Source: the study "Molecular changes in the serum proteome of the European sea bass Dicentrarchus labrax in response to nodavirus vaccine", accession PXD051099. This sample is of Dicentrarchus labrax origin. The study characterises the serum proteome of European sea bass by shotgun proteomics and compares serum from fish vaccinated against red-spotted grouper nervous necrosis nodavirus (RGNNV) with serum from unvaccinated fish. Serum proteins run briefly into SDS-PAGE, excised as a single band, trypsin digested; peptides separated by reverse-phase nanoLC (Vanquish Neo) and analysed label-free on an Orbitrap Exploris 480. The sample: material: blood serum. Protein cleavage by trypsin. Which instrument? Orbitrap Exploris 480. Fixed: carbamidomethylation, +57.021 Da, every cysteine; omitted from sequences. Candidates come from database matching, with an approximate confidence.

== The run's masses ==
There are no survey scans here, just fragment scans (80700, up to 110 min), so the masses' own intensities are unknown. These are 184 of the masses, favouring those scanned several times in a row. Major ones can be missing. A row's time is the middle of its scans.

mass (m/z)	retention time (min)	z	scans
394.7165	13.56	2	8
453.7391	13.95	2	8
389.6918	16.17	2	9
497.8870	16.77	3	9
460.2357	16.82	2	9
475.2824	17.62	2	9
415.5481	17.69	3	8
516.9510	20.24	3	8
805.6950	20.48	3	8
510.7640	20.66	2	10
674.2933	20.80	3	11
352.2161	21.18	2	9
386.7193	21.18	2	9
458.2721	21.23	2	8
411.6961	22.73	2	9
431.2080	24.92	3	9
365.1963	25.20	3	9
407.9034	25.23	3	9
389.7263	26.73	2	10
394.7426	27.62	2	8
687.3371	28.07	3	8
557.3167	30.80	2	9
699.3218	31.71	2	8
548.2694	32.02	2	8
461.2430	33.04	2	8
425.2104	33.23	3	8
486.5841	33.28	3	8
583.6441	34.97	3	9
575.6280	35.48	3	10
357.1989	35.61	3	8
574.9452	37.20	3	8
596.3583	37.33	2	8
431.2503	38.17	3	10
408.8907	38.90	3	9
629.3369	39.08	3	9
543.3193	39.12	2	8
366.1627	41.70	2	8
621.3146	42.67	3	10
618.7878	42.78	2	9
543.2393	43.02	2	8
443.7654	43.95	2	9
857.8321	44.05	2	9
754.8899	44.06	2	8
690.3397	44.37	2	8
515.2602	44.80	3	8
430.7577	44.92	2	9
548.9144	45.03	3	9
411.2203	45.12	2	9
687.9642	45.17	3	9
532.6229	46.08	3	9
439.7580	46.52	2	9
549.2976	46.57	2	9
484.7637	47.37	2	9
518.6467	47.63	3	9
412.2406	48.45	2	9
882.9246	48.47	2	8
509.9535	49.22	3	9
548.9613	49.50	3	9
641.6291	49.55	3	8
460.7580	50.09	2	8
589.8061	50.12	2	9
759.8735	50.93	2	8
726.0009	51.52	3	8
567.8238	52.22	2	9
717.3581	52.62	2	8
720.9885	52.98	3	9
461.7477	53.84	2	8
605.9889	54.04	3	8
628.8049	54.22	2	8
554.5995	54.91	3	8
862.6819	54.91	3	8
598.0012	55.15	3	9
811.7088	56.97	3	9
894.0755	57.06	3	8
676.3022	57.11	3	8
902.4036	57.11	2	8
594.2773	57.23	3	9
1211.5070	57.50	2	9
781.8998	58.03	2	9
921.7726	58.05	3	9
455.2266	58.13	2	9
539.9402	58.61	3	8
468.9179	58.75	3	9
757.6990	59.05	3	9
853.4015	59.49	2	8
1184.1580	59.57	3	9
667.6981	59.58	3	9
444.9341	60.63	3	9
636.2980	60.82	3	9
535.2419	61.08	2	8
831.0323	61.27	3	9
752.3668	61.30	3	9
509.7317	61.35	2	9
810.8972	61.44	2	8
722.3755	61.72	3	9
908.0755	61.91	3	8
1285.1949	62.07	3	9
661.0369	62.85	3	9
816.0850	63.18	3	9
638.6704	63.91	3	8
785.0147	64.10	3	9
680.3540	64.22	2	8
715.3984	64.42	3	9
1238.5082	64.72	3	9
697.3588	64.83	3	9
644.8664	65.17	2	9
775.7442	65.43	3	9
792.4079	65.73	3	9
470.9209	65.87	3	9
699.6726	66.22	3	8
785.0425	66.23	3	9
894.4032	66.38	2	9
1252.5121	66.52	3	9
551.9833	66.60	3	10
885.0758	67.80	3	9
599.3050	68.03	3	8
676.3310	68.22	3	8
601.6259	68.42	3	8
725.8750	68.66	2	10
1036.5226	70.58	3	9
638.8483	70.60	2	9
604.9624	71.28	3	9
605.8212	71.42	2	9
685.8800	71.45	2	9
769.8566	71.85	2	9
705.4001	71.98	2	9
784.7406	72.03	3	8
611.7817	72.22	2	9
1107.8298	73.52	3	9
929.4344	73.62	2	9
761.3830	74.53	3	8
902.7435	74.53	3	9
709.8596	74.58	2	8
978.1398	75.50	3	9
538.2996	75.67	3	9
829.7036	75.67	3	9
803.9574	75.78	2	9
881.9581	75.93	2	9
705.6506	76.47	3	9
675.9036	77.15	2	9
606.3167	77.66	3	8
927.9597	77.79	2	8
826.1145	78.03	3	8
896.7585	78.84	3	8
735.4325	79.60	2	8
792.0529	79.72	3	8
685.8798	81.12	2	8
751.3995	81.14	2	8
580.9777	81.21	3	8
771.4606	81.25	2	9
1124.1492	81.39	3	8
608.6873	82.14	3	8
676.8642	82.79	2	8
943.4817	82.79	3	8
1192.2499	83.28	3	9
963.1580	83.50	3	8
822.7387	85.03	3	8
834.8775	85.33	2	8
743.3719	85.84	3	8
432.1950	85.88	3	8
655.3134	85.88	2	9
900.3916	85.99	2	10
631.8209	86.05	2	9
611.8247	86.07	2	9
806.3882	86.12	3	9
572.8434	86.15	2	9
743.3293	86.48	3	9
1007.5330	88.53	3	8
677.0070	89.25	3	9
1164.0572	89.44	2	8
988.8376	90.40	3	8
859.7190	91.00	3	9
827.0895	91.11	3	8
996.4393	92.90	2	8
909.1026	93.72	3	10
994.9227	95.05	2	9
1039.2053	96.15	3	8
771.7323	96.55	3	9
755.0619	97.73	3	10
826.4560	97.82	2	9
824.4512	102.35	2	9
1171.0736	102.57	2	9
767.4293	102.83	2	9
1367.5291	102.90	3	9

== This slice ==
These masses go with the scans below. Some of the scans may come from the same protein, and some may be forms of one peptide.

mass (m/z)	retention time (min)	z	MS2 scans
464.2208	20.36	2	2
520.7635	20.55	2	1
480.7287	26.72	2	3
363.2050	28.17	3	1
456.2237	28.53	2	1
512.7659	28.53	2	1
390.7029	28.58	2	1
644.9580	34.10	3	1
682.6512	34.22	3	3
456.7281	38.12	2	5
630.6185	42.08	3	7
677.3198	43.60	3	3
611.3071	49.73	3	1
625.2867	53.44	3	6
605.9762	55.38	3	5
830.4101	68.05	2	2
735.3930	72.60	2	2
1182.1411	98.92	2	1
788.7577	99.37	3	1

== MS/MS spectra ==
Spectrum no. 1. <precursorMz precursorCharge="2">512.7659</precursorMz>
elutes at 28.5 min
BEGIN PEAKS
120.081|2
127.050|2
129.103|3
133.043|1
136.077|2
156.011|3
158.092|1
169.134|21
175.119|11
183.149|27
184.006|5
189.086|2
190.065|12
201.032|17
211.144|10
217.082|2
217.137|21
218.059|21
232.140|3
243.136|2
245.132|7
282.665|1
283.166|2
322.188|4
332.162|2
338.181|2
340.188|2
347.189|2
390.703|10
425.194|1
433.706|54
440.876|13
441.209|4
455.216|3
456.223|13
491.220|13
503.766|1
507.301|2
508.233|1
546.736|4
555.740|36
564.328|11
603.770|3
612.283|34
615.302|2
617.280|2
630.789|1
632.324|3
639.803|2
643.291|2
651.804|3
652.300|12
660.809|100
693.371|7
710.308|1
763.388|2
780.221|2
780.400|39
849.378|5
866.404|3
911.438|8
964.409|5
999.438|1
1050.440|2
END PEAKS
Interpreted peaks: 120.081: F immonium, 158.092: y1-NH3, 175.119: y1, 217.137: a2, 232.140: y2, 245.132: b2, 282.665: y5++, 332.162: b3, 338.181: y6-H2O++, 347.189: y6++, 390.703: y7++, 456.223: y8++, 503.766: p-H2O++, 507.301: y4, 564.328: y5, 693.371: y6, 780.400: y7, 911.438: y8
Call: LMSEGFKGR, 99%
From: Prothrombin (f2, A0A8C4GZG9)

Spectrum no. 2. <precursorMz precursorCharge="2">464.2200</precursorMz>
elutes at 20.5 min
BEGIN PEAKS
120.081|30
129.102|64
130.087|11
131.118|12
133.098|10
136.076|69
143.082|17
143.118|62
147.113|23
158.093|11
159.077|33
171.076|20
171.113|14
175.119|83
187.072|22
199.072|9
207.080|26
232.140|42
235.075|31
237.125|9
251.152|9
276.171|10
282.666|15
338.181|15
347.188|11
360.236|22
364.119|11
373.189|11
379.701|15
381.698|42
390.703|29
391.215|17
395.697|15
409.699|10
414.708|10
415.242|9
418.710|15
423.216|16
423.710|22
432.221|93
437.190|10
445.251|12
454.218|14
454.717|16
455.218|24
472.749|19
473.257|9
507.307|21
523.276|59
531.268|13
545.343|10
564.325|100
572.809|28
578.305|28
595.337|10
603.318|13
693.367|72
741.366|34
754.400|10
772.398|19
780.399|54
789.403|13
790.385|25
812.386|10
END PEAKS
Against scan 1, this peptide measures about 97.09 Da lighter. Recurring here: scan 1's y2, y4, y5, y5++, y6, y6++, y7 and y7++. Shifted by that mass: scan 1's b3 to 235.075 (b2 here).
Interpreted peaks: 120.081: F immonium, 158.093: y1-NH3, 171.076: b2-CH4SO, 175.119: y1, 207.080: a2, 232.140: y2, 235.075: b2, 282.666: y5++, 338.181: y6-H2O++, 347.188: y6++, 360.236: y3, 364.119: b3, 381.698: y7-H2O++, 390.703: y7++, 432.221: p-CH4SO++, 455.218: p-H2O++, 507.307: y4, 564.325: y5, 693.367: y6, 780.399: y7
Call: M[Oxidation]SEGFKGR, 99%
From: Prothrombin (f2, A0A8C4GZG9)

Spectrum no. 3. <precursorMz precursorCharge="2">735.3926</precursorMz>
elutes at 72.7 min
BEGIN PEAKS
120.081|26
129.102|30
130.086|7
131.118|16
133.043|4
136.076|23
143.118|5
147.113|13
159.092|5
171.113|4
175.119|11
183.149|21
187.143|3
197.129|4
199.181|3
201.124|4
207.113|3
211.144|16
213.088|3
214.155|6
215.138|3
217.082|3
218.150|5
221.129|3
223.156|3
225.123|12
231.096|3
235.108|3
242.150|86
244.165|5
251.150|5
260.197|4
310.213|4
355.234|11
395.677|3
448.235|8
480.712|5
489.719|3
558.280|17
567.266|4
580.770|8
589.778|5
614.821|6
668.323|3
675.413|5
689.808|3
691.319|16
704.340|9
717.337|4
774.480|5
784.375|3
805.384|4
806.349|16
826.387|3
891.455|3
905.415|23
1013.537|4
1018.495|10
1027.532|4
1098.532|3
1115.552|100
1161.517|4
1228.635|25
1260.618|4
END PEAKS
Interpreted peaks: 133.043: C(cam) immonium, 175.119: y1, 183.149: internal-LP-CO, 211.144: internal-LP, 214.155: a2, 225.123: b2-NH3, 242.150: b2, 310.213: internal-PIV, 355.234: b3, 448.235: y3, 558.280: y9++, 614.821: y10++, 668.323: internal-PIVDQD, 691.319: y5, 806.349: y6, 905.415: y7, 1018.495: y8, 1098.532: y9-NH3, 1115.552: y9, 1228.635: y10
Call: IQLPIVDQDICR, 99%
From: Prothrombin (f2, A0A8C4GZG9)

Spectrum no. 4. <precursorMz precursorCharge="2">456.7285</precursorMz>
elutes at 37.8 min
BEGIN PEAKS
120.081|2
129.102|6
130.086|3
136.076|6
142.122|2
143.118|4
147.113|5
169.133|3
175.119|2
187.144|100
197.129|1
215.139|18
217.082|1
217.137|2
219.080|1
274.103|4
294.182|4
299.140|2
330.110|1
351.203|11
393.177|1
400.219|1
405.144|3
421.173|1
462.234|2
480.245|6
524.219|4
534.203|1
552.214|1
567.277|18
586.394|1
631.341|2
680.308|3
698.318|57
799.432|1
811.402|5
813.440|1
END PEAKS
Interpreted peaks: 120.081: F immonium, 129.102: y1-H2O, 130.086: y1-NH3, 147.113: y1, 187.144: a2, 197.129: b2-H2O, 215.139: b2, 217.082: internal-SE, 219.080: internal-MS, 274.103: internal-SEG, 294.182: y2, 351.203: y3, 405.144: internal-MSEG, 421.173: internal-SEGF, 462.234: y4-H2O, 480.245: y4, 567.277: y5, 680.308: y6-H2O, 698.318: y6, 811.402: y7
Call: TLMSEGFK, 99%
From: Prothrombin (f2, A0A8C4GZG9)

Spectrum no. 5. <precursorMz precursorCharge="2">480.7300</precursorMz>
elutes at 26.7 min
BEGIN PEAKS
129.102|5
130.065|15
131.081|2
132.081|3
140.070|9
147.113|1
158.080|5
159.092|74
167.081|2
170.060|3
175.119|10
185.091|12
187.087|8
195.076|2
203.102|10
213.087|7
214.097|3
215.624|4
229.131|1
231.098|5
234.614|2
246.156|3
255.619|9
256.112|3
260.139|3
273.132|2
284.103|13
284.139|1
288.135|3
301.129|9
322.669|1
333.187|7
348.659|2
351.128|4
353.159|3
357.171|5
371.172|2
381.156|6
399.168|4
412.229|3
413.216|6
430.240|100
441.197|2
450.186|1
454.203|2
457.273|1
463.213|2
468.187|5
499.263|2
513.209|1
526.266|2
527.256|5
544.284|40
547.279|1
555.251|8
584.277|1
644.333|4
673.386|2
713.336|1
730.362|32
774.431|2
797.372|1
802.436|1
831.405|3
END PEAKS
Interpreted peaks: 159.092: W immonium, 167.081: internal-PS-H2O, 175.119: y1, 185.091: internal-PS, 203.102: a2, 213.087: b2-H2O, 215.624: y4++, 229.131: y2-NH3, 231.098: b2, 246.156: y2, 260.139: internal-TW-CO, 273.132: internal-WN-CO, 288.135: internal-TW, 301.129: internal-WN, 333.187: y3, 357.171: y6-NH3++, 399.168: b3-H2O, 412.229: y4-H2O, 413.216: y4-NH3, 430.240: y4, 513.209: b4-H2O, 527.256: y5-NH3, 544.284: y5, 713.336: y6-NH3, 730.362: y6, 831.405: y7
Call: ETWNPSAR, 99%
From: Prothrombin (f2, A0A8C4GZG9)

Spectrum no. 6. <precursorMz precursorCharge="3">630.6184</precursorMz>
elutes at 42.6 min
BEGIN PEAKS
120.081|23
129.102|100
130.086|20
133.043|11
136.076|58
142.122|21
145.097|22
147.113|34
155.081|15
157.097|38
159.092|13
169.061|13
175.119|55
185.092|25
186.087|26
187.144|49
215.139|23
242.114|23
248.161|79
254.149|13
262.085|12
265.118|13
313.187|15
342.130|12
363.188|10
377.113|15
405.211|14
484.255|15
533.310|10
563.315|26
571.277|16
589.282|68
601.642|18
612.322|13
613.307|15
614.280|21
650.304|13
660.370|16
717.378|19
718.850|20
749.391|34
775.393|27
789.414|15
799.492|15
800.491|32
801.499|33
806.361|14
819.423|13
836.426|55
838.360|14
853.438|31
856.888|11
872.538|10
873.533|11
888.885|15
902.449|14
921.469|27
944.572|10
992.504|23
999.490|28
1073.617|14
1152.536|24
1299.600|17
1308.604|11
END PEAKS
Interpreted peaks: 120.081: F immonium, 129.102: y1-H2O, 130.086: y1-NH3, 133.043: C(cam) immonium, 147.113: y1, 187.144: a2, 215.139: b2, 248.161: y2, 342.130: internal-PED, 363.188: y3, 377.113: internal-DNM[Oxidation], 571.277: y5-H2O, 589.282: y5, 650.304: y11++, 717.378: y6, 806.361: y14-CH4SO++, 838.360: y14++, 856.888: y15-CH4SO++, 888.885: y15++, 921.469: y8, 992.504: y9, 1152.536: y10, 1299.600: y11
Call: ITDNM[Oxidation]FCAGFKPEDTK, 99%
From: Prothrombin (f2, A0A8C4GZG9)
Likely interfering peptide: SPGVLKDGHYSWSSTLR (3+, m/z 630.65): 175.119: y1, 185.092: b2, 242.114: b3, 563.315: y5, 749.391: y6, 836.426: y7, 999.490: y8, 1308.604: y11

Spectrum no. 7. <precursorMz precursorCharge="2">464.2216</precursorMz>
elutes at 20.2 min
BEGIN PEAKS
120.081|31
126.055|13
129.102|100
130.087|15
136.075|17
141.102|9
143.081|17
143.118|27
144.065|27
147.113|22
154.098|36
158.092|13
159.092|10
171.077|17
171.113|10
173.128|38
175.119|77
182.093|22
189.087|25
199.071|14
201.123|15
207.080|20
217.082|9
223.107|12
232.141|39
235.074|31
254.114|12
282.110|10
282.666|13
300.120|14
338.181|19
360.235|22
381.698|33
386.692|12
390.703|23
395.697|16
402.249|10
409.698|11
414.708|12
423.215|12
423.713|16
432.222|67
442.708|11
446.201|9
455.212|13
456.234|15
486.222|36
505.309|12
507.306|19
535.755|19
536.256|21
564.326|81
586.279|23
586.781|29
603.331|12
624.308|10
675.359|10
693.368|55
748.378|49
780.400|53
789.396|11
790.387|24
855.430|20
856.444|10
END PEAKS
The same precursor as scan 2 and at about the same time. Recurring here: that scan's y2, y3, y4, y5, y5++, y6, y7 and y7++.
Interpreted peaks: 120.081: F immonium, 158.092: y1-NH3, 171.077: b2-CH4SO, 175.119: y1, 207.080: a2, 232.141: y2, 235.074: b2, 282.666: y5++, 300.120: b3-CH4SO, 338.181: y6-H2O++, 360.235: y3, 381.698: y7-H2O++, 390.703: y7++, 432.222: p-CH4SO++, 455.212: p-H2O++, 507.306: y4, 564.326: y5, 675.359: y6-H2O, 693.368: y6, 780.400: y7
Call: M[Oxidation]SEGFKGR, 99%
From: Prothrombin (f2, A0A8C4GZG9)

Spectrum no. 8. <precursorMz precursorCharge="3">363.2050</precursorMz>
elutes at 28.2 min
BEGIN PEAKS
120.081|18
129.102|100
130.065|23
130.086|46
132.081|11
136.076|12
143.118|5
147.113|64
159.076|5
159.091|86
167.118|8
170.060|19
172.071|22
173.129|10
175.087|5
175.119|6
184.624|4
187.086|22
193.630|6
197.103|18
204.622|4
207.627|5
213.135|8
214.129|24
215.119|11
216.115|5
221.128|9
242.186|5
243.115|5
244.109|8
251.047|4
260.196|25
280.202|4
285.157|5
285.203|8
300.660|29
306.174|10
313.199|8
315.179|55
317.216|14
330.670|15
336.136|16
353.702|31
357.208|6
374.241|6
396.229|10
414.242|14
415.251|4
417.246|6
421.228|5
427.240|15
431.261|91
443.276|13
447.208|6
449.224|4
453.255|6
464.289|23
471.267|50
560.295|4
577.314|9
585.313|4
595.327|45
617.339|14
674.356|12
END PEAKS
Interpreted peaks: 129.102: y1-H2O, 130.086: y1-NH3, 147.113: y1, 159.076: internal-TG, 159.091: W immonium, 172.071: internal-GN, 197.103: b2-NH3, 207.627: b4++, 214.129: b2, 216.115: internal-GW-CO, 242.186: y2-H2O, 244.109: internal-GW, 260.196: y2, 285.157: internal-GNL, 285.203: a3, 300.660: y5-NH3++, 313.199: b3, 374.241: y3, 414.242: b4, 431.261: y4, 453.255: b5-H2O, 471.267: b5, 617.339: y5, 674.356: y6
Call: GRVTGWGNLK, 99%
From: Prothrombin (f2, A0A8C4GZG9)

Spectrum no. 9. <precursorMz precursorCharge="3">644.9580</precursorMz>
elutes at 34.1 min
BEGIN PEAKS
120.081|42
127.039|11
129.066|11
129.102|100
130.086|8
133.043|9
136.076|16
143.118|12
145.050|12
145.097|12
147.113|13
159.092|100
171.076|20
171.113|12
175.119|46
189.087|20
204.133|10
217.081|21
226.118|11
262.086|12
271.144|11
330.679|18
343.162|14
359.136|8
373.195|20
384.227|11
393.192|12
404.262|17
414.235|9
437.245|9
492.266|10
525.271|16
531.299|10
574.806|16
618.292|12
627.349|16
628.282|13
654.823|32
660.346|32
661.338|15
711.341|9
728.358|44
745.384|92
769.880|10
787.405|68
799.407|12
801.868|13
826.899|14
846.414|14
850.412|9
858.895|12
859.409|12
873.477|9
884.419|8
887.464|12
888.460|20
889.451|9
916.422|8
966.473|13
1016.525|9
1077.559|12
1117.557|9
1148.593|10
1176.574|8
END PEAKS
Interpreted peaks: 120.081: F immonium, 133.043: C(cam) immonium, 175.119: y1, 189.087: a2, 217.081: b2, 373.195: y6++, 404.262: y3, 437.245: y7++, 574.806: y10++, 654.823: y11++, 728.358: y12++, 745.384: y6, 769.880: y13-CH4SO++, 801.868: y13++, 826.899: y14-CH4SO++, 858.895: y14++, 873.477: y7, 1077.559: y9, 1148.593: y10
Call: TDNM[Oxidation]FCAGFKPEDTKR, 99%
From: Prothrombin (f2, A0A8C4GZG9)

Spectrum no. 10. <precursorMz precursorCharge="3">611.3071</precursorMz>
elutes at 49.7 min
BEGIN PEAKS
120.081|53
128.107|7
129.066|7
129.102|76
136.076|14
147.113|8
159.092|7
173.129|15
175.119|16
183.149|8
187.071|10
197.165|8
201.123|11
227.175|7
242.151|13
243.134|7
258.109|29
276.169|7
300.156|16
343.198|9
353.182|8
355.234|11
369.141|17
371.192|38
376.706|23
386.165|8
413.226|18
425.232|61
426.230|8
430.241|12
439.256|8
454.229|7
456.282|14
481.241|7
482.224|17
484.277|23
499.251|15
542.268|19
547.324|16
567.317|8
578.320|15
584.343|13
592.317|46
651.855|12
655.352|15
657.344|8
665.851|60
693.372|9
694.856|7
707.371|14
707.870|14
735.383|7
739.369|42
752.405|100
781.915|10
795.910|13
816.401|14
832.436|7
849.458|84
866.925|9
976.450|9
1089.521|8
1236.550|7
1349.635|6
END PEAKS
Interpreted peaks: 159.092: W immonium, 173.129: a2, 175.119: y1, 201.123: b2, 430.241: y4, 694.856: y12++, 816.401: y14++, 866.925: y15++, 976.450: y8
Call: VTGWGNLKETW[Oxidation]NPSAR, 35%
From: Prothrombin (f2, A0A8C4GZG9), if the peptide is right

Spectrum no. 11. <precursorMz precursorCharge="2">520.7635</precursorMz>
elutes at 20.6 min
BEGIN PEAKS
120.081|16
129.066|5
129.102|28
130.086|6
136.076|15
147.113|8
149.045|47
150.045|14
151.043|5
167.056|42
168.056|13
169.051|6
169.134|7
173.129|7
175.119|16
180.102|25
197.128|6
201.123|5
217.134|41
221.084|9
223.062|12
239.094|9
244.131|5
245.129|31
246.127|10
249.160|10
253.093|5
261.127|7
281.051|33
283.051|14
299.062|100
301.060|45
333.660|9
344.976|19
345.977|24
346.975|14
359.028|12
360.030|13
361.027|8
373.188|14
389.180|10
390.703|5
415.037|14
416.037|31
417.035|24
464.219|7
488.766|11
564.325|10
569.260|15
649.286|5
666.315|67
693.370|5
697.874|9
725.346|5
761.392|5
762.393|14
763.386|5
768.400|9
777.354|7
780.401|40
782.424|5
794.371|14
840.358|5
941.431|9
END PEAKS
Compared with scan 1, this peptide measures about 16.00 Da heavier. Recurring here: scan 1's y1, y5, y6, y7 and y7++. Moved by the same mass, divided by the ion's charge: scan 1's b2 to 261.127, y8++ to 464.219.
Interpreted peaks: 120.081: F immonium, 175.119: y1, 197.128: b2-CH4SO, 261.127: b2, 390.703: y7++, 464.219: y8++, 488.766: p-CH4SO++, 564.325: y5, 693.370: y6, 762.393: y7-H2O, 780.401: y7
Call: LM[Oxidation]SEGFKGR, 85%
From: Prothrombin (f2, A0A8C4GZG9)

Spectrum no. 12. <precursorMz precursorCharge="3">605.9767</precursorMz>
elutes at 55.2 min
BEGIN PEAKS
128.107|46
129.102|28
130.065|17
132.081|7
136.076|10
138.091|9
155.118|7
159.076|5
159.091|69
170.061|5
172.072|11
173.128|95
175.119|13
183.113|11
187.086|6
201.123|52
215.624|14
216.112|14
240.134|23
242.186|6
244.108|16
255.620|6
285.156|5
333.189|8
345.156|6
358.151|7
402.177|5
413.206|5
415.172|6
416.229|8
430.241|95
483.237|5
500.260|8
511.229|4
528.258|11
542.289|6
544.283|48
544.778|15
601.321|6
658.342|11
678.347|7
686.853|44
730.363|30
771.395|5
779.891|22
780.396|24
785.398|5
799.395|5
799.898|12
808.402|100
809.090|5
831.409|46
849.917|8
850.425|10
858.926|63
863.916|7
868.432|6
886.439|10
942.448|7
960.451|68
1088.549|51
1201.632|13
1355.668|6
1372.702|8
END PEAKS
Against scan 5, the neutral mass is about 855.46 Da heavier. Shared peaks include that scan's y1, y3, y4, y4++, y5, y6 and y7.
Interpreted peaks: 159.076: internal-TG, 159.091: W immonium, 172.072: internal-GN, 173.128: a2, 175.119: y1, 183.113: b2-H2O, 201.123: b2, 215.624: y4++, 216.112: internal-GW-CO, 240.134: b3-H2O, 242.186: internal-LK, 244.108: internal-GW, 285.156: internal-GNL, 333.189: y3, 345.156: internal-TGW, 358.151: internal-WGN, 402.177: internal-TWN, 415.172: internal-GWGN, 430.241: y4, 483.237: b5-H2O, 544.283: y5, 544.778: y9++, 601.321: y10++, 658.342: y11++, 686.853: y12++, 730.363: y6, 779.891: y13++, 780.396: y13++ M+1, 799.395: y14-H2O++, 808.402: y14++, 831.409: y7, 849.917: y15-H2O++, 850.425: y15-H2O++ M+1, 858.926: y15++, 942.448: y8-H2O, 960.451: y8, 1088.549: y9, 1201.632: y10, 1355.668: y12-NH3, 1372.702: y12
Call: VTGWGNLKETWNPSAR, 99%
From: Prothrombin (f2, A0A8C4GZG9)

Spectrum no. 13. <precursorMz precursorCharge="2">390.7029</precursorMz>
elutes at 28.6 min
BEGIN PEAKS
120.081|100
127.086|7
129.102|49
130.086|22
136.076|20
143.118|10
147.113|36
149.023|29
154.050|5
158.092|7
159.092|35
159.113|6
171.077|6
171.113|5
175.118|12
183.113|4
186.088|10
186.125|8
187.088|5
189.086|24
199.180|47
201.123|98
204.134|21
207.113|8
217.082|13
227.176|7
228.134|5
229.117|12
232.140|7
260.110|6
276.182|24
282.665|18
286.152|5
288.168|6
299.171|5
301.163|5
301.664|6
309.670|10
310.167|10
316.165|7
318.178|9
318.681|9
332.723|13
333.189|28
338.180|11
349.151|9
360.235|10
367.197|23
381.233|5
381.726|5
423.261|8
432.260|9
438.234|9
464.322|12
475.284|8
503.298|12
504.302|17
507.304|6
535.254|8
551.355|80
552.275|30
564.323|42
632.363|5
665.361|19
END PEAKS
Against scan 1, this peptide measures about 244.13 Da lighter. Shared peaks include that scan's y1, y2, y4, y5 and y5++.
Interpreted peaks: 120.081: F immonium, 158.092: y1-NH3, 175.118: y1, 189.086: a2, 217.082: b2, 232.140: y2, 282.665: y5++, 333.189: internal-GFK, 338.180: y6-H2O++, 360.235: y3, 507.304: y4, 564.323: y5
Call: SEGFKGR, 80%
From: Prothrombin (f2, A0A8C4GZG9), if the peptide is right

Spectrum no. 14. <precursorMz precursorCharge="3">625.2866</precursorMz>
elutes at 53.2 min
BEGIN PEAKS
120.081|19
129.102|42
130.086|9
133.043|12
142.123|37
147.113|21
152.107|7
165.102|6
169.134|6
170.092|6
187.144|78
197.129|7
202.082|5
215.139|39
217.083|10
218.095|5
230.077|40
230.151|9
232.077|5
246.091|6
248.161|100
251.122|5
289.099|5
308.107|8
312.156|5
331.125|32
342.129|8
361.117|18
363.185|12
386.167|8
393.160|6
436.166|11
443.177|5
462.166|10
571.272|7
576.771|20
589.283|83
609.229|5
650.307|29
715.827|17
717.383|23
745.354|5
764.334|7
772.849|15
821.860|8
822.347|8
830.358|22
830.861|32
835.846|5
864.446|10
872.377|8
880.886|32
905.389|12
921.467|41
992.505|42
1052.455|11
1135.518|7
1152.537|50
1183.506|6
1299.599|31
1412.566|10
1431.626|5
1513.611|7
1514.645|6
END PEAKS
Relative to scan 6, the neutral mass is about 16.00 Da lighter. Recurring here: scan 6's y3, y5, y6, y8, y9, y10, y11 and y11++. Moved by the same mass, divided by the ion's charge: scan 6's y14++ to 830.358, y15++ to 880.886.
Interpreted peaks: 120.081: F immonium, 129.102: y1-H2O, 130.086: y1-NH3, 133.043: C(cam) immonium, 147.113: y1, 187.144: a2, 197.129: b2-H2O, 202.082: internal-DN-CO, 215.139: b2, 217.083: internal-TD, 218.095: internal-NM-CO, 230.077: internal-DN, 230.151: y2-H2O, 232.077: internal-CA, 246.091: internal-NM, 248.161: y2, 289.099: internal-CAG, 308.107: internal-FC, 312.156: b3-H2O, 331.125: internal-TDN, 342.129: internal-PED, 361.117: internal-DNM, 363.185: y3, 393.160: internal-NMF, 436.166: internal-FCAG, 443.177: internal-PEDT, 462.166: internal-TDNM, 571.272: y5-H2O, 576.771: y10++, 589.283: y5, 650.307: y11++, 715.827: y12++, 717.383: y6, 764.334: y13-NH3++, 772.849: y13++, 830.358: y14++, 830.861: y14++ M+1, 864.446: y7, 872.377: y15-NH3++, 880.886: y15++, 921.467: y8, 992.505: y9, 1135.518: y10-NH3, 1152.537: y10, 1299.599: y11
Call: ITDNMFCAGFKPEDTK, 99%
From: Prothrombin (f2, A0A8C4GZG9)

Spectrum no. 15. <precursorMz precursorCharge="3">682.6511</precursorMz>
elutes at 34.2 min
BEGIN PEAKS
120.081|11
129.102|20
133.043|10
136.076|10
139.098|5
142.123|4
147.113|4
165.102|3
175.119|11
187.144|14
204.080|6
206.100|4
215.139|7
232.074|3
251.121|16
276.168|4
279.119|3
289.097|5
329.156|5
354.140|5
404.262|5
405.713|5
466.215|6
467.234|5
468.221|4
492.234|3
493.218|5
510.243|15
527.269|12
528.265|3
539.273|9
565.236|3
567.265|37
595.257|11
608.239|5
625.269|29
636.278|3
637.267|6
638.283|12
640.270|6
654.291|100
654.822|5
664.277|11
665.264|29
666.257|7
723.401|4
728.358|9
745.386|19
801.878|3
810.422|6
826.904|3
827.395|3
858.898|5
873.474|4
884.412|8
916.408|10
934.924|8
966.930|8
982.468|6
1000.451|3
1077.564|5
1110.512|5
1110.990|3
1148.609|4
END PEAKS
Against scan 9, the neutral mass is about 113.08 Da heavier. Shared peaks include scan 9's y6, y7, y9, y10, y11++, y12++, y13++ and y14++.
Interpreted peaks: 120.081: F immonium, 133.043: C(cam) immonium, 175.119: y1, 187.144: a2, 215.139: b2, 404.262: y3, 654.822: y11++, 728.358: y12++, 745.386: y6, 801.878: y13++, 858.898: y14++, 873.474: y7, 884.412: y15-CH4SO++, 916.408: y15++, 966.930: y16++, 1077.564: y9, 1148.609: y10
Call: ITDNM[Oxidation]FCAGFKPEDTKR, 99%
From: Prothrombin (f2, A0A8C4GZG9)

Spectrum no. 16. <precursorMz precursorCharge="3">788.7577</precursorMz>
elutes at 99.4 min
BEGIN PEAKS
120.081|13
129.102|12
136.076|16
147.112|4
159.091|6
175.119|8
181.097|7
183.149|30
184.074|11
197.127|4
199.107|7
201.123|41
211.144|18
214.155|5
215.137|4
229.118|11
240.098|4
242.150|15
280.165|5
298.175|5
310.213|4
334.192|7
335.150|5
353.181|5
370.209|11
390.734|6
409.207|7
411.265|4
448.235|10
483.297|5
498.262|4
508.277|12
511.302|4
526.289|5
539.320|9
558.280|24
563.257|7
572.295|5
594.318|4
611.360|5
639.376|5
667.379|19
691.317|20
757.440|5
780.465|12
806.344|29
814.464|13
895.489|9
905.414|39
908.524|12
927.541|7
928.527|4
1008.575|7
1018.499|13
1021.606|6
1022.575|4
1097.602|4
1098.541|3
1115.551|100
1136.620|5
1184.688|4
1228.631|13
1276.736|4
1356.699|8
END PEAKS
Compared with scan 3, the neutral mass is about 894.48 Da heavier. Shared peaks include scan 3's y3, y5, y6, y7, y8, y9, y9++ and y10. Moved by the same mass: that scan's b2 to 1136.620 (b10 here).
Interpreted peaks: 175.119: y1, 181.097: internal-PT-H2O, 183.149: internal-LP-CO, 199.107: internal-PT, 201.123: a2, 211.144: internal-LP, 214.155: internal-LQ-CO, 229.118: b2, 242.150: internal-LQ, 298.175: a3, 310.213: internal-PIV, 335.150: y2, 370.209: internal-LQQ, 409.207: b4-H2O, 448.235: y3, 508.277: b5-H2O, 526.289: b5, 539.320: internal-PTVLQ, 558.280: y9++, 563.257: y4, 639.376: b6, 667.379: internal-PTVLQQ, 691.317: y5, 806.344: y6, 895.489: b8, 905.414: y7, 1008.575: b9, 1018.499: y8, 1115.551: y9, 1136.620: b10, 1228.631: y10, 1356.699: y11
Call: N[Deamidated]LPTVLQQIQLPIVDQDICR, 98%
From: Prothrombin (f2, A0A8C4GZG9)

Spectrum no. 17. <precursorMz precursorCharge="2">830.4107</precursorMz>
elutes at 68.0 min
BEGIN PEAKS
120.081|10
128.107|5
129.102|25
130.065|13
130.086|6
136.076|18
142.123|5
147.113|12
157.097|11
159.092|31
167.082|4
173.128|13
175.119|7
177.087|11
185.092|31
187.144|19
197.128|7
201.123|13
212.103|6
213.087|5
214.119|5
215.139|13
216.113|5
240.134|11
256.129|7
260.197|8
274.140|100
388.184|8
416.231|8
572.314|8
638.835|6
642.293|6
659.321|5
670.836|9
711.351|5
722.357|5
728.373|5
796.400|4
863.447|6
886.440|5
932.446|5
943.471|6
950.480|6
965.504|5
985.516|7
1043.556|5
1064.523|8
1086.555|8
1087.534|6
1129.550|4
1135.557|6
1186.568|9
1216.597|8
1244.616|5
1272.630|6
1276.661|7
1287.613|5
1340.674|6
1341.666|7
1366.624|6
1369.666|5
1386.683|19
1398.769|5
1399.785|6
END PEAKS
Against scan 12, this peptide measures about 156.10 Da lighter. The peaks in common include that scan's b2. Moved by the same mass: scan 12's y3 to 177.087 (y2 here), y4 to 274.140 (y3 here), y5 to 388.184 (y4 here), y9 to 932.446 (y8 here), y12 to 1216.597 (y11 here).
Interpreted peaks: 157.097: internal-PS-CO, 159.092: W immonium, 167.082: internal-PS-H2O, 173.128: a2, 177.087: y2, 185.092: internal-PS, 201.123: b2, 212.103: internal-NP, 240.134: b3-H2O, 256.129: y3-H2O, 274.140: y3, 388.184: y4, 711.351: b7-NH3, 728.373: b7, 932.446: y8, 985.516: b9, 1086.555: b10, 1216.597: y11, 1272.630: b11, 1369.666: b12-NH3, 1386.683: b12
Call: VTGWGNLKETWNPSA, 99%
From: Prothrombin (f2, A0A8C4GZG9)

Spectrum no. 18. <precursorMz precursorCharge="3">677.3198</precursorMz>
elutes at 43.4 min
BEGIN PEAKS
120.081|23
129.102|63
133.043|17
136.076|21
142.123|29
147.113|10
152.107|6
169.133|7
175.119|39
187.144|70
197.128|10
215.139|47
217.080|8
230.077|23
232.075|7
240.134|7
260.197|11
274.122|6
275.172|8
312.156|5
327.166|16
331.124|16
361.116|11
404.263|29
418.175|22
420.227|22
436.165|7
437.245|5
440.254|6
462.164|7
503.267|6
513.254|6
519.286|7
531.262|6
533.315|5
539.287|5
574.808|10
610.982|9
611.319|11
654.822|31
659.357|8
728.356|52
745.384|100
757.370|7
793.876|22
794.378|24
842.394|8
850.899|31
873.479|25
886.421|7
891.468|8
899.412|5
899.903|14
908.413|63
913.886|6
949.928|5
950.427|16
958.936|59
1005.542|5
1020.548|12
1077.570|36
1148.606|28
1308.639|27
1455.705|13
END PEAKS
Compared with scan 15, this peptide measures about 15.99 Da lighter. Recurring here: that scan's y1, y3, y6, y7, y9, y10, y11++ and y12++. Shifted by that mass, divided by the ion's charge: that scan's y13++ to 793.876, y14++ to 850.899, y15++ to 908.413, y16++ to 958.936.
Interpreted peaks: 120.081: F immonium, 133.043: C(cam) immonium, 175.119: y1, 187.144: a2, 197.128: b2-H2O, 215.139: b2, 217.080: internal-TD, 230.077: internal-DN, 232.075: internal-CA, 312.156: b3-H2O, 331.124: internal-TDN, 361.116: internal-DNM, 404.263: y3, 436.165: internal-FCAG, 437.245: y7++, 462.164: internal-TDNM, 519.286: y4, 539.287: y9++, 574.808: y10++, 654.822: y11++, 728.356: y12++, 745.384: y6, 793.876: y13++, 794.378: y13++ M+1, 850.899: y14++, 873.479: y7, 899.412: y15-H2O++, 899.903: y15-NH3++, 908.413: y15++, 949.928: y16-H2O++, 950.427: y16-NH3++, 958.936: y16++, 1020.548: y8, 1077.570: y9, 1148.606: y10, 1308.639: y11, 1455.705: y12
Call: ITDNMFCAGFKPEDTKR, 99%
From: Prothrombin (f2, A0A8C4GZG9)

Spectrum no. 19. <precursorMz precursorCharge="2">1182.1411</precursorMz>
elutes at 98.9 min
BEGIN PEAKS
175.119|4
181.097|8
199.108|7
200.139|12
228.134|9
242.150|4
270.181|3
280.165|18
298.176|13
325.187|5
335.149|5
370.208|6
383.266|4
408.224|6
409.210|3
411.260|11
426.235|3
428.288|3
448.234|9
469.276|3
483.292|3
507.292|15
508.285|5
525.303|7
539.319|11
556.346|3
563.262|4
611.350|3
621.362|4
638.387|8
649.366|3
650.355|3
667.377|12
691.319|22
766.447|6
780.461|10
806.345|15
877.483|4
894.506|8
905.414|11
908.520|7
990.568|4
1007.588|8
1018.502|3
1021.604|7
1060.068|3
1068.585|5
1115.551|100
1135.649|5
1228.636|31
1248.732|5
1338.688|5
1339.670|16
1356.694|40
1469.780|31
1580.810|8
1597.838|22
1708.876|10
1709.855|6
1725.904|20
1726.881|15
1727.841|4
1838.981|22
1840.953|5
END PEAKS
Against scan 16, this peptide measures about 0.98 Da lighter. Recurring here: that scan's y4, y5, y6, y7, y8, y9, y10 and y11. Shifted by that mass: that scan's b2 to 228.134, b5 to 525.303, b6 to 638.387, b8 to 894.506, b9 to 1007.588.
Interpreted peaks: 175.119: y1, 181.097: internal-PT-H2O, 199.108: internal-PT, 200.139: a2, 228.134: b2, 242.150: internal-LQ, 280.165: internal-PTV-H2O, 298.176: internal-PTV, 325.187: b3, 335.149: y2, 370.208: internal-LQQ, 408.224: b4-H2O, 409.210: b4-NH3, 411.260: internal-LPTV, 426.235: b4, 448.234: y3, 469.276: internal-VLQQ, 483.292: internal-LQQI, 507.292: b5-H2O, 525.303: b5, 539.319: internal-PTVLQ, 563.262: y4, 621.362: b6-NH3, 638.387: b6, 667.377: internal-PTVLQQ, 691.319: y5, 766.447: b7, 806.345: y6, 877.483: b8-NH3, 894.506: b8, 905.414: y7, 990.568: b9-NH3, 1007.588: b9, 1018.502: y8, 1060.068: y18-NH3++, 1068.585: y18++, 1115.551: y9, 1135.649: b10, 1228.636: y10, 1248.732: b11, 1338.688: y11-H2O, 1339.670: y11-NH3, 1356.694: y11, 1469.780: y12, 1580.810: y13-NH3, 1597.838: y13, 1708.876: y14-NH3, 1725.904: y14, 1838.981: y15
Call: NLPTVLQQIQLPIVDQDICR, 99%
From: Prothrombin (f2, A0A8C4GZG9)

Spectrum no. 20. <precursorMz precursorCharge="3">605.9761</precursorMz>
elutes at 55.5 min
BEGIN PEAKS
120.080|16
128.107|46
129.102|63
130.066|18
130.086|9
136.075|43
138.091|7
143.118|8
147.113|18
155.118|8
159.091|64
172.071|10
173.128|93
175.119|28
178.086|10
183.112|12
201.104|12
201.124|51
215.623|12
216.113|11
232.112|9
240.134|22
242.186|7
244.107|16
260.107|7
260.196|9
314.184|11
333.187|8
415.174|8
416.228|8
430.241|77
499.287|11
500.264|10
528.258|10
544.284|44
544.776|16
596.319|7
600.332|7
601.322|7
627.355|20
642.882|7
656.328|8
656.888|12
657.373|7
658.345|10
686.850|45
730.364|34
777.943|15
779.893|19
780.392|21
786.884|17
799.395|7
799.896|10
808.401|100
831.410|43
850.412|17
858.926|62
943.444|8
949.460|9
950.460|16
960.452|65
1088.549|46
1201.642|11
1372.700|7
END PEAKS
The same precursor as scan 12 and at about the same time. Shared peaks include that scan's y10, y10++, y11++, y12, y12++, y13++, y14++ and y15++.
Interpreted peaks: 159.091: W immonium, 172.071: internal-GN, 173.128: a2, 175.119: y1, 183.112: b2-H2O, 201.124: b2, 215.623: y4++, 216.113: internal-GW-CO, 240.134: b3-H2O, 242.186: internal-LK, 244.107: internal-GW, 333.187: y3, 415.174: internal-GWGN, 430.241: y4, 544.284: y5, 544.776: y9++, 601.322: y10++, 658.345: y11++, 686.850: y12++, 730.364: y6, 779.893: y13++, 780.392: y13++ M+1, 799.395: y14-H2O++, 799.896: y14-NH3++, 808.401: y14++, 831.410: y7, 850.412: y15-NH3++, 858.926: y15++, 960.452: y8, 1088.549: y9, 1201.642: y10, 1372.700: y12
Call: VTGWGNLKETWNPSAR, 99%
From: Prothrombin (f2, A0A8C4GZG9)

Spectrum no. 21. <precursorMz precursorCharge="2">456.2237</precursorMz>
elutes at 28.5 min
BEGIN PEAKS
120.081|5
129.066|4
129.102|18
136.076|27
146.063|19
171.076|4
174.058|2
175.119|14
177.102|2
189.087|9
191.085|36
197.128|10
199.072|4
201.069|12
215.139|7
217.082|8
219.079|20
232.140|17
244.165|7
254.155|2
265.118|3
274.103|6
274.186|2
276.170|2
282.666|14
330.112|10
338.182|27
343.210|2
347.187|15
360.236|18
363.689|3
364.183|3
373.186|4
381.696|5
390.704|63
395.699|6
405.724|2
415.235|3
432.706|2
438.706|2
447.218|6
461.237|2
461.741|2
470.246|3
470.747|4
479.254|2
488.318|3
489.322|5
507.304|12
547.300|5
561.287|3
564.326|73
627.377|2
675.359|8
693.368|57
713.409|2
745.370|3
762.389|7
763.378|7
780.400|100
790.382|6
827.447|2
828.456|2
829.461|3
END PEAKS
Against scan 2, this peptide measures about 15.99 Da lighter. Recurring here: that scan's y3, y4, y5, y5++, y6, y6++, y7 and y7++. Shifted by that mass: scan 2's b2 to 219.079.
Interpreted peaks: 120.081: F immonium, 175.119: y1, 189.087: internal-SE-CO, 191.085: a2, 199.072: internal-SE-H2O, 201.069: b2-H2O, 217.082: internal-SE, 219.079: b2, 232.140: y2, 254.155: y4++, 274.103: internal-SEG, 276.170: internal-FK, 282.666: y5++, 330.112: b3-H2O, 338.182: y6-H2O++, 343.210: y3-NH3, 347.187: y6++, 360.236: y3, 381.696: y7-H2O++, 390.704: y7++, 447.218: p-H2O++, 507.304: y4, 547.300: y5-NH3, 564.326: y5, 675.359: y6-H2O, 693.368: y6, 762.389: y7-H2O, 763.378: y7-NH3, 780.400: y7
Call: MSEGFKGR, 99%
From: Prothrombin (f2, A0A8C4GZG9)

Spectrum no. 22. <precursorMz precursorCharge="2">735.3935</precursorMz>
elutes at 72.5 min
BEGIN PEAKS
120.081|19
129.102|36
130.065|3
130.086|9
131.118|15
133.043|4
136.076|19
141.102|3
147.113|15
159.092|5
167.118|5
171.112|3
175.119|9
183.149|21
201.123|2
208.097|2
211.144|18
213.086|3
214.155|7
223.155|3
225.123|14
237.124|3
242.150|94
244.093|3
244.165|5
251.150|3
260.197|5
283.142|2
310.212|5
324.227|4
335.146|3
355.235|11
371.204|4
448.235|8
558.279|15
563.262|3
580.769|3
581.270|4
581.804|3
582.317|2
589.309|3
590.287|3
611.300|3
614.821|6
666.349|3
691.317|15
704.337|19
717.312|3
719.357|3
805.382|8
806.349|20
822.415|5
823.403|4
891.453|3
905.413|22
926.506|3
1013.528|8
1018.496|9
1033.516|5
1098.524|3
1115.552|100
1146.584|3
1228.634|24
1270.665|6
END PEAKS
Same precursor as scan 3 and at about the same time. Shared peaks include scan 3's y5, y6, y7, y8, y9, y9++, y10 and y10++.
Interpreted peaks: 133.043: C(cam) immonium, 175.119: y1, 183.149: internal-LP-CO, 211.144: internal-LP, 214.155: a2, 225.123: b2-NH3, 242.150: b2, 244.093: internal-DQ, 310.212: internal-PIV, 324.227: internal-LPI, 335.146: y2, 355.235: b3, 448.235: y3, 558.279: y9++, 563.262: y4, 614.821: y10++, 691.317: y5, 806.349: y6, 905.413: y7, 1018.496: y8, 1098.524: y9-NH3, 1115.552: y9, 1228.634: y10
Call: IQLPIVDQDICR, 99%
From: Prothrombin (f2, A0A8C4GZG9)

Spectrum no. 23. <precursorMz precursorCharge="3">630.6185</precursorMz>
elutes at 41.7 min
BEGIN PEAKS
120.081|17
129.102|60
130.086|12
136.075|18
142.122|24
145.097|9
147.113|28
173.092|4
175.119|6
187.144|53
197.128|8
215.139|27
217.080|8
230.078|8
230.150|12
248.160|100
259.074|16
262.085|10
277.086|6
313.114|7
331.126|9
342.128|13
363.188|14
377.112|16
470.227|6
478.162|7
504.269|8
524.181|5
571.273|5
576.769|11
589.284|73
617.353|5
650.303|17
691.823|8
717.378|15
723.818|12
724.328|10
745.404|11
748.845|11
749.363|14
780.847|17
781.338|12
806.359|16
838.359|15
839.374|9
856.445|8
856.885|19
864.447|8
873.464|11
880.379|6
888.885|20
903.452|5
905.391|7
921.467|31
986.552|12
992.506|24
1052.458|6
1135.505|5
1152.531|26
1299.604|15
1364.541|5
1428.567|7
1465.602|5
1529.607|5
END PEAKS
The same precursor as scan 6. Recurring here: scan 6's y6, y8, y9, y10, y11, y11++, y14++ and y15++.
Interpreted peaks: 120.081: F immonium, 129.102: y1-H2O, 130.086: y1-NH3, 147.113: y1, 173.092: y3-H2O++, 187.144: a2, 197.128: b2-H2O, 215.139: b2, 217.080: internal-TD, 230.078: internal-DN, 230.150: y2-H2O, 248.160: y2, 262.085: internal-NM[Oxidation], 313.114: internal-TDN-H2O, 331.126: internal-TDN, 342.128: internal-PED, 363.188: y3, 377.112: internal-DNM[Oxidation], 470.227: internal-KPED, 478.162: internal-TDNM[Oxidation], 524.181: internal-DNM[Oxidation]F, 571.273: y5-H2O, 576.769: y10++, 589.284: y5, 650.303: y11++, 691.823: y12-CH4SO++, 717.378: y6, 723.818: y12++, 748.845: y13-CH4SO++, 780.847: y13++, 806.359: y14-CH4SO++, 838.359: y14++, 856.885: y15-CH4SO++, 864.447: y7, 888.885: y15++, 903.452: y8-H2O, 921.467: y8, 992.506: y9, 1135.505: y10-NH3, 1152.531: y10, 1299.604: y11
Call: ITDNM[Oxidation]FCAGFKPEDTK, 99%
From: Prothrombin (f2, A0A8C4GZG9)

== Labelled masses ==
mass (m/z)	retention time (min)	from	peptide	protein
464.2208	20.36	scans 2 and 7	M[Oxidation]SEGFKGR	Prothrombin (A0A8C4GZG9)
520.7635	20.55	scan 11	LM[Oxidation]SEGFKGR	Prothrombin (A0A8C4GZG9)
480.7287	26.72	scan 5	ETWNPSAR	Prothrombin (A0A8C4GZG9)
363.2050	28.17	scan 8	GRVTGWGNLK	Prothrombin (A0A8C4GZG9)
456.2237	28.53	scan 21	MSEGFKGR	Prothrombin (A0A8C4GZG9)
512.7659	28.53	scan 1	LMSEGFKGR	Prothrombin (A0A8C4GZG9)
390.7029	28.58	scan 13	SEGFKGR (uncertain)	Prothrombin (A0A8C4GZG9), if the peptide is right
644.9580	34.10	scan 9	TDNM[Oxidation]FCAGFKPEDTKR	Prothrombin (A0A8C4GZG9)
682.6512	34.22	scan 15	ITDNM[Oxidation]FCAGFKPEDTKR	Prothrombin (A0A8C4GZG9)
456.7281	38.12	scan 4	TLMSEGFK	Prothrombin (A0A8C4GZG9)
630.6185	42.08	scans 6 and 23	ITDNM[Oxidation]FCAGFKPEDTK	Prothrombin (A0A8C4GZG9)
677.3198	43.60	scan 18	ITDNMFCAGFKPEDTKR	Prothrombin (A0A8C4GZG9)
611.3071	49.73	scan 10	VTGWGNLKETW[Oxidation]NPSAR (only a guess)	Prothrombin (A0A8C4GZG9), if the peptide is right
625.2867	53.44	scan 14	ITDNMFCAGFKPEDTK	Prothrombin (A0A8C4GZG9)
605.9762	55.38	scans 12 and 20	VTGWGNLKETWNPSAR	Prothrombin (A0A8C4GZG9)
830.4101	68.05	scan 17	VTGWGNLKETWNPSA	Prothrombin (A0A8C4GZG9)
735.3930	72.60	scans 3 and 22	IQLPIVDQDICR	Prothrombin (A0A8C4GZG9)
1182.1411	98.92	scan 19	NLPTVLQQIQLPIVDQDICR	Prothrombin (A0A8C4GZG9)
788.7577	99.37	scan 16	N[Deamidated]LPTVLQQIQLPIVDQDICR	Prothrombin (A0A8C4GZG9)

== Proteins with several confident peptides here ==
- Scans 1, 2, 3, 4, 5, 6, 7, 8, 9, 11, 12, 14, 15, 16, 17, 18, 19, 20, 21, 22 and 23: 12 peptides of Prothrombin (f2, A0A8C4GZG9). These scans cover residues 484-529 and 536-552 of its 618 residues. Scans 10 and 13 may belong here too.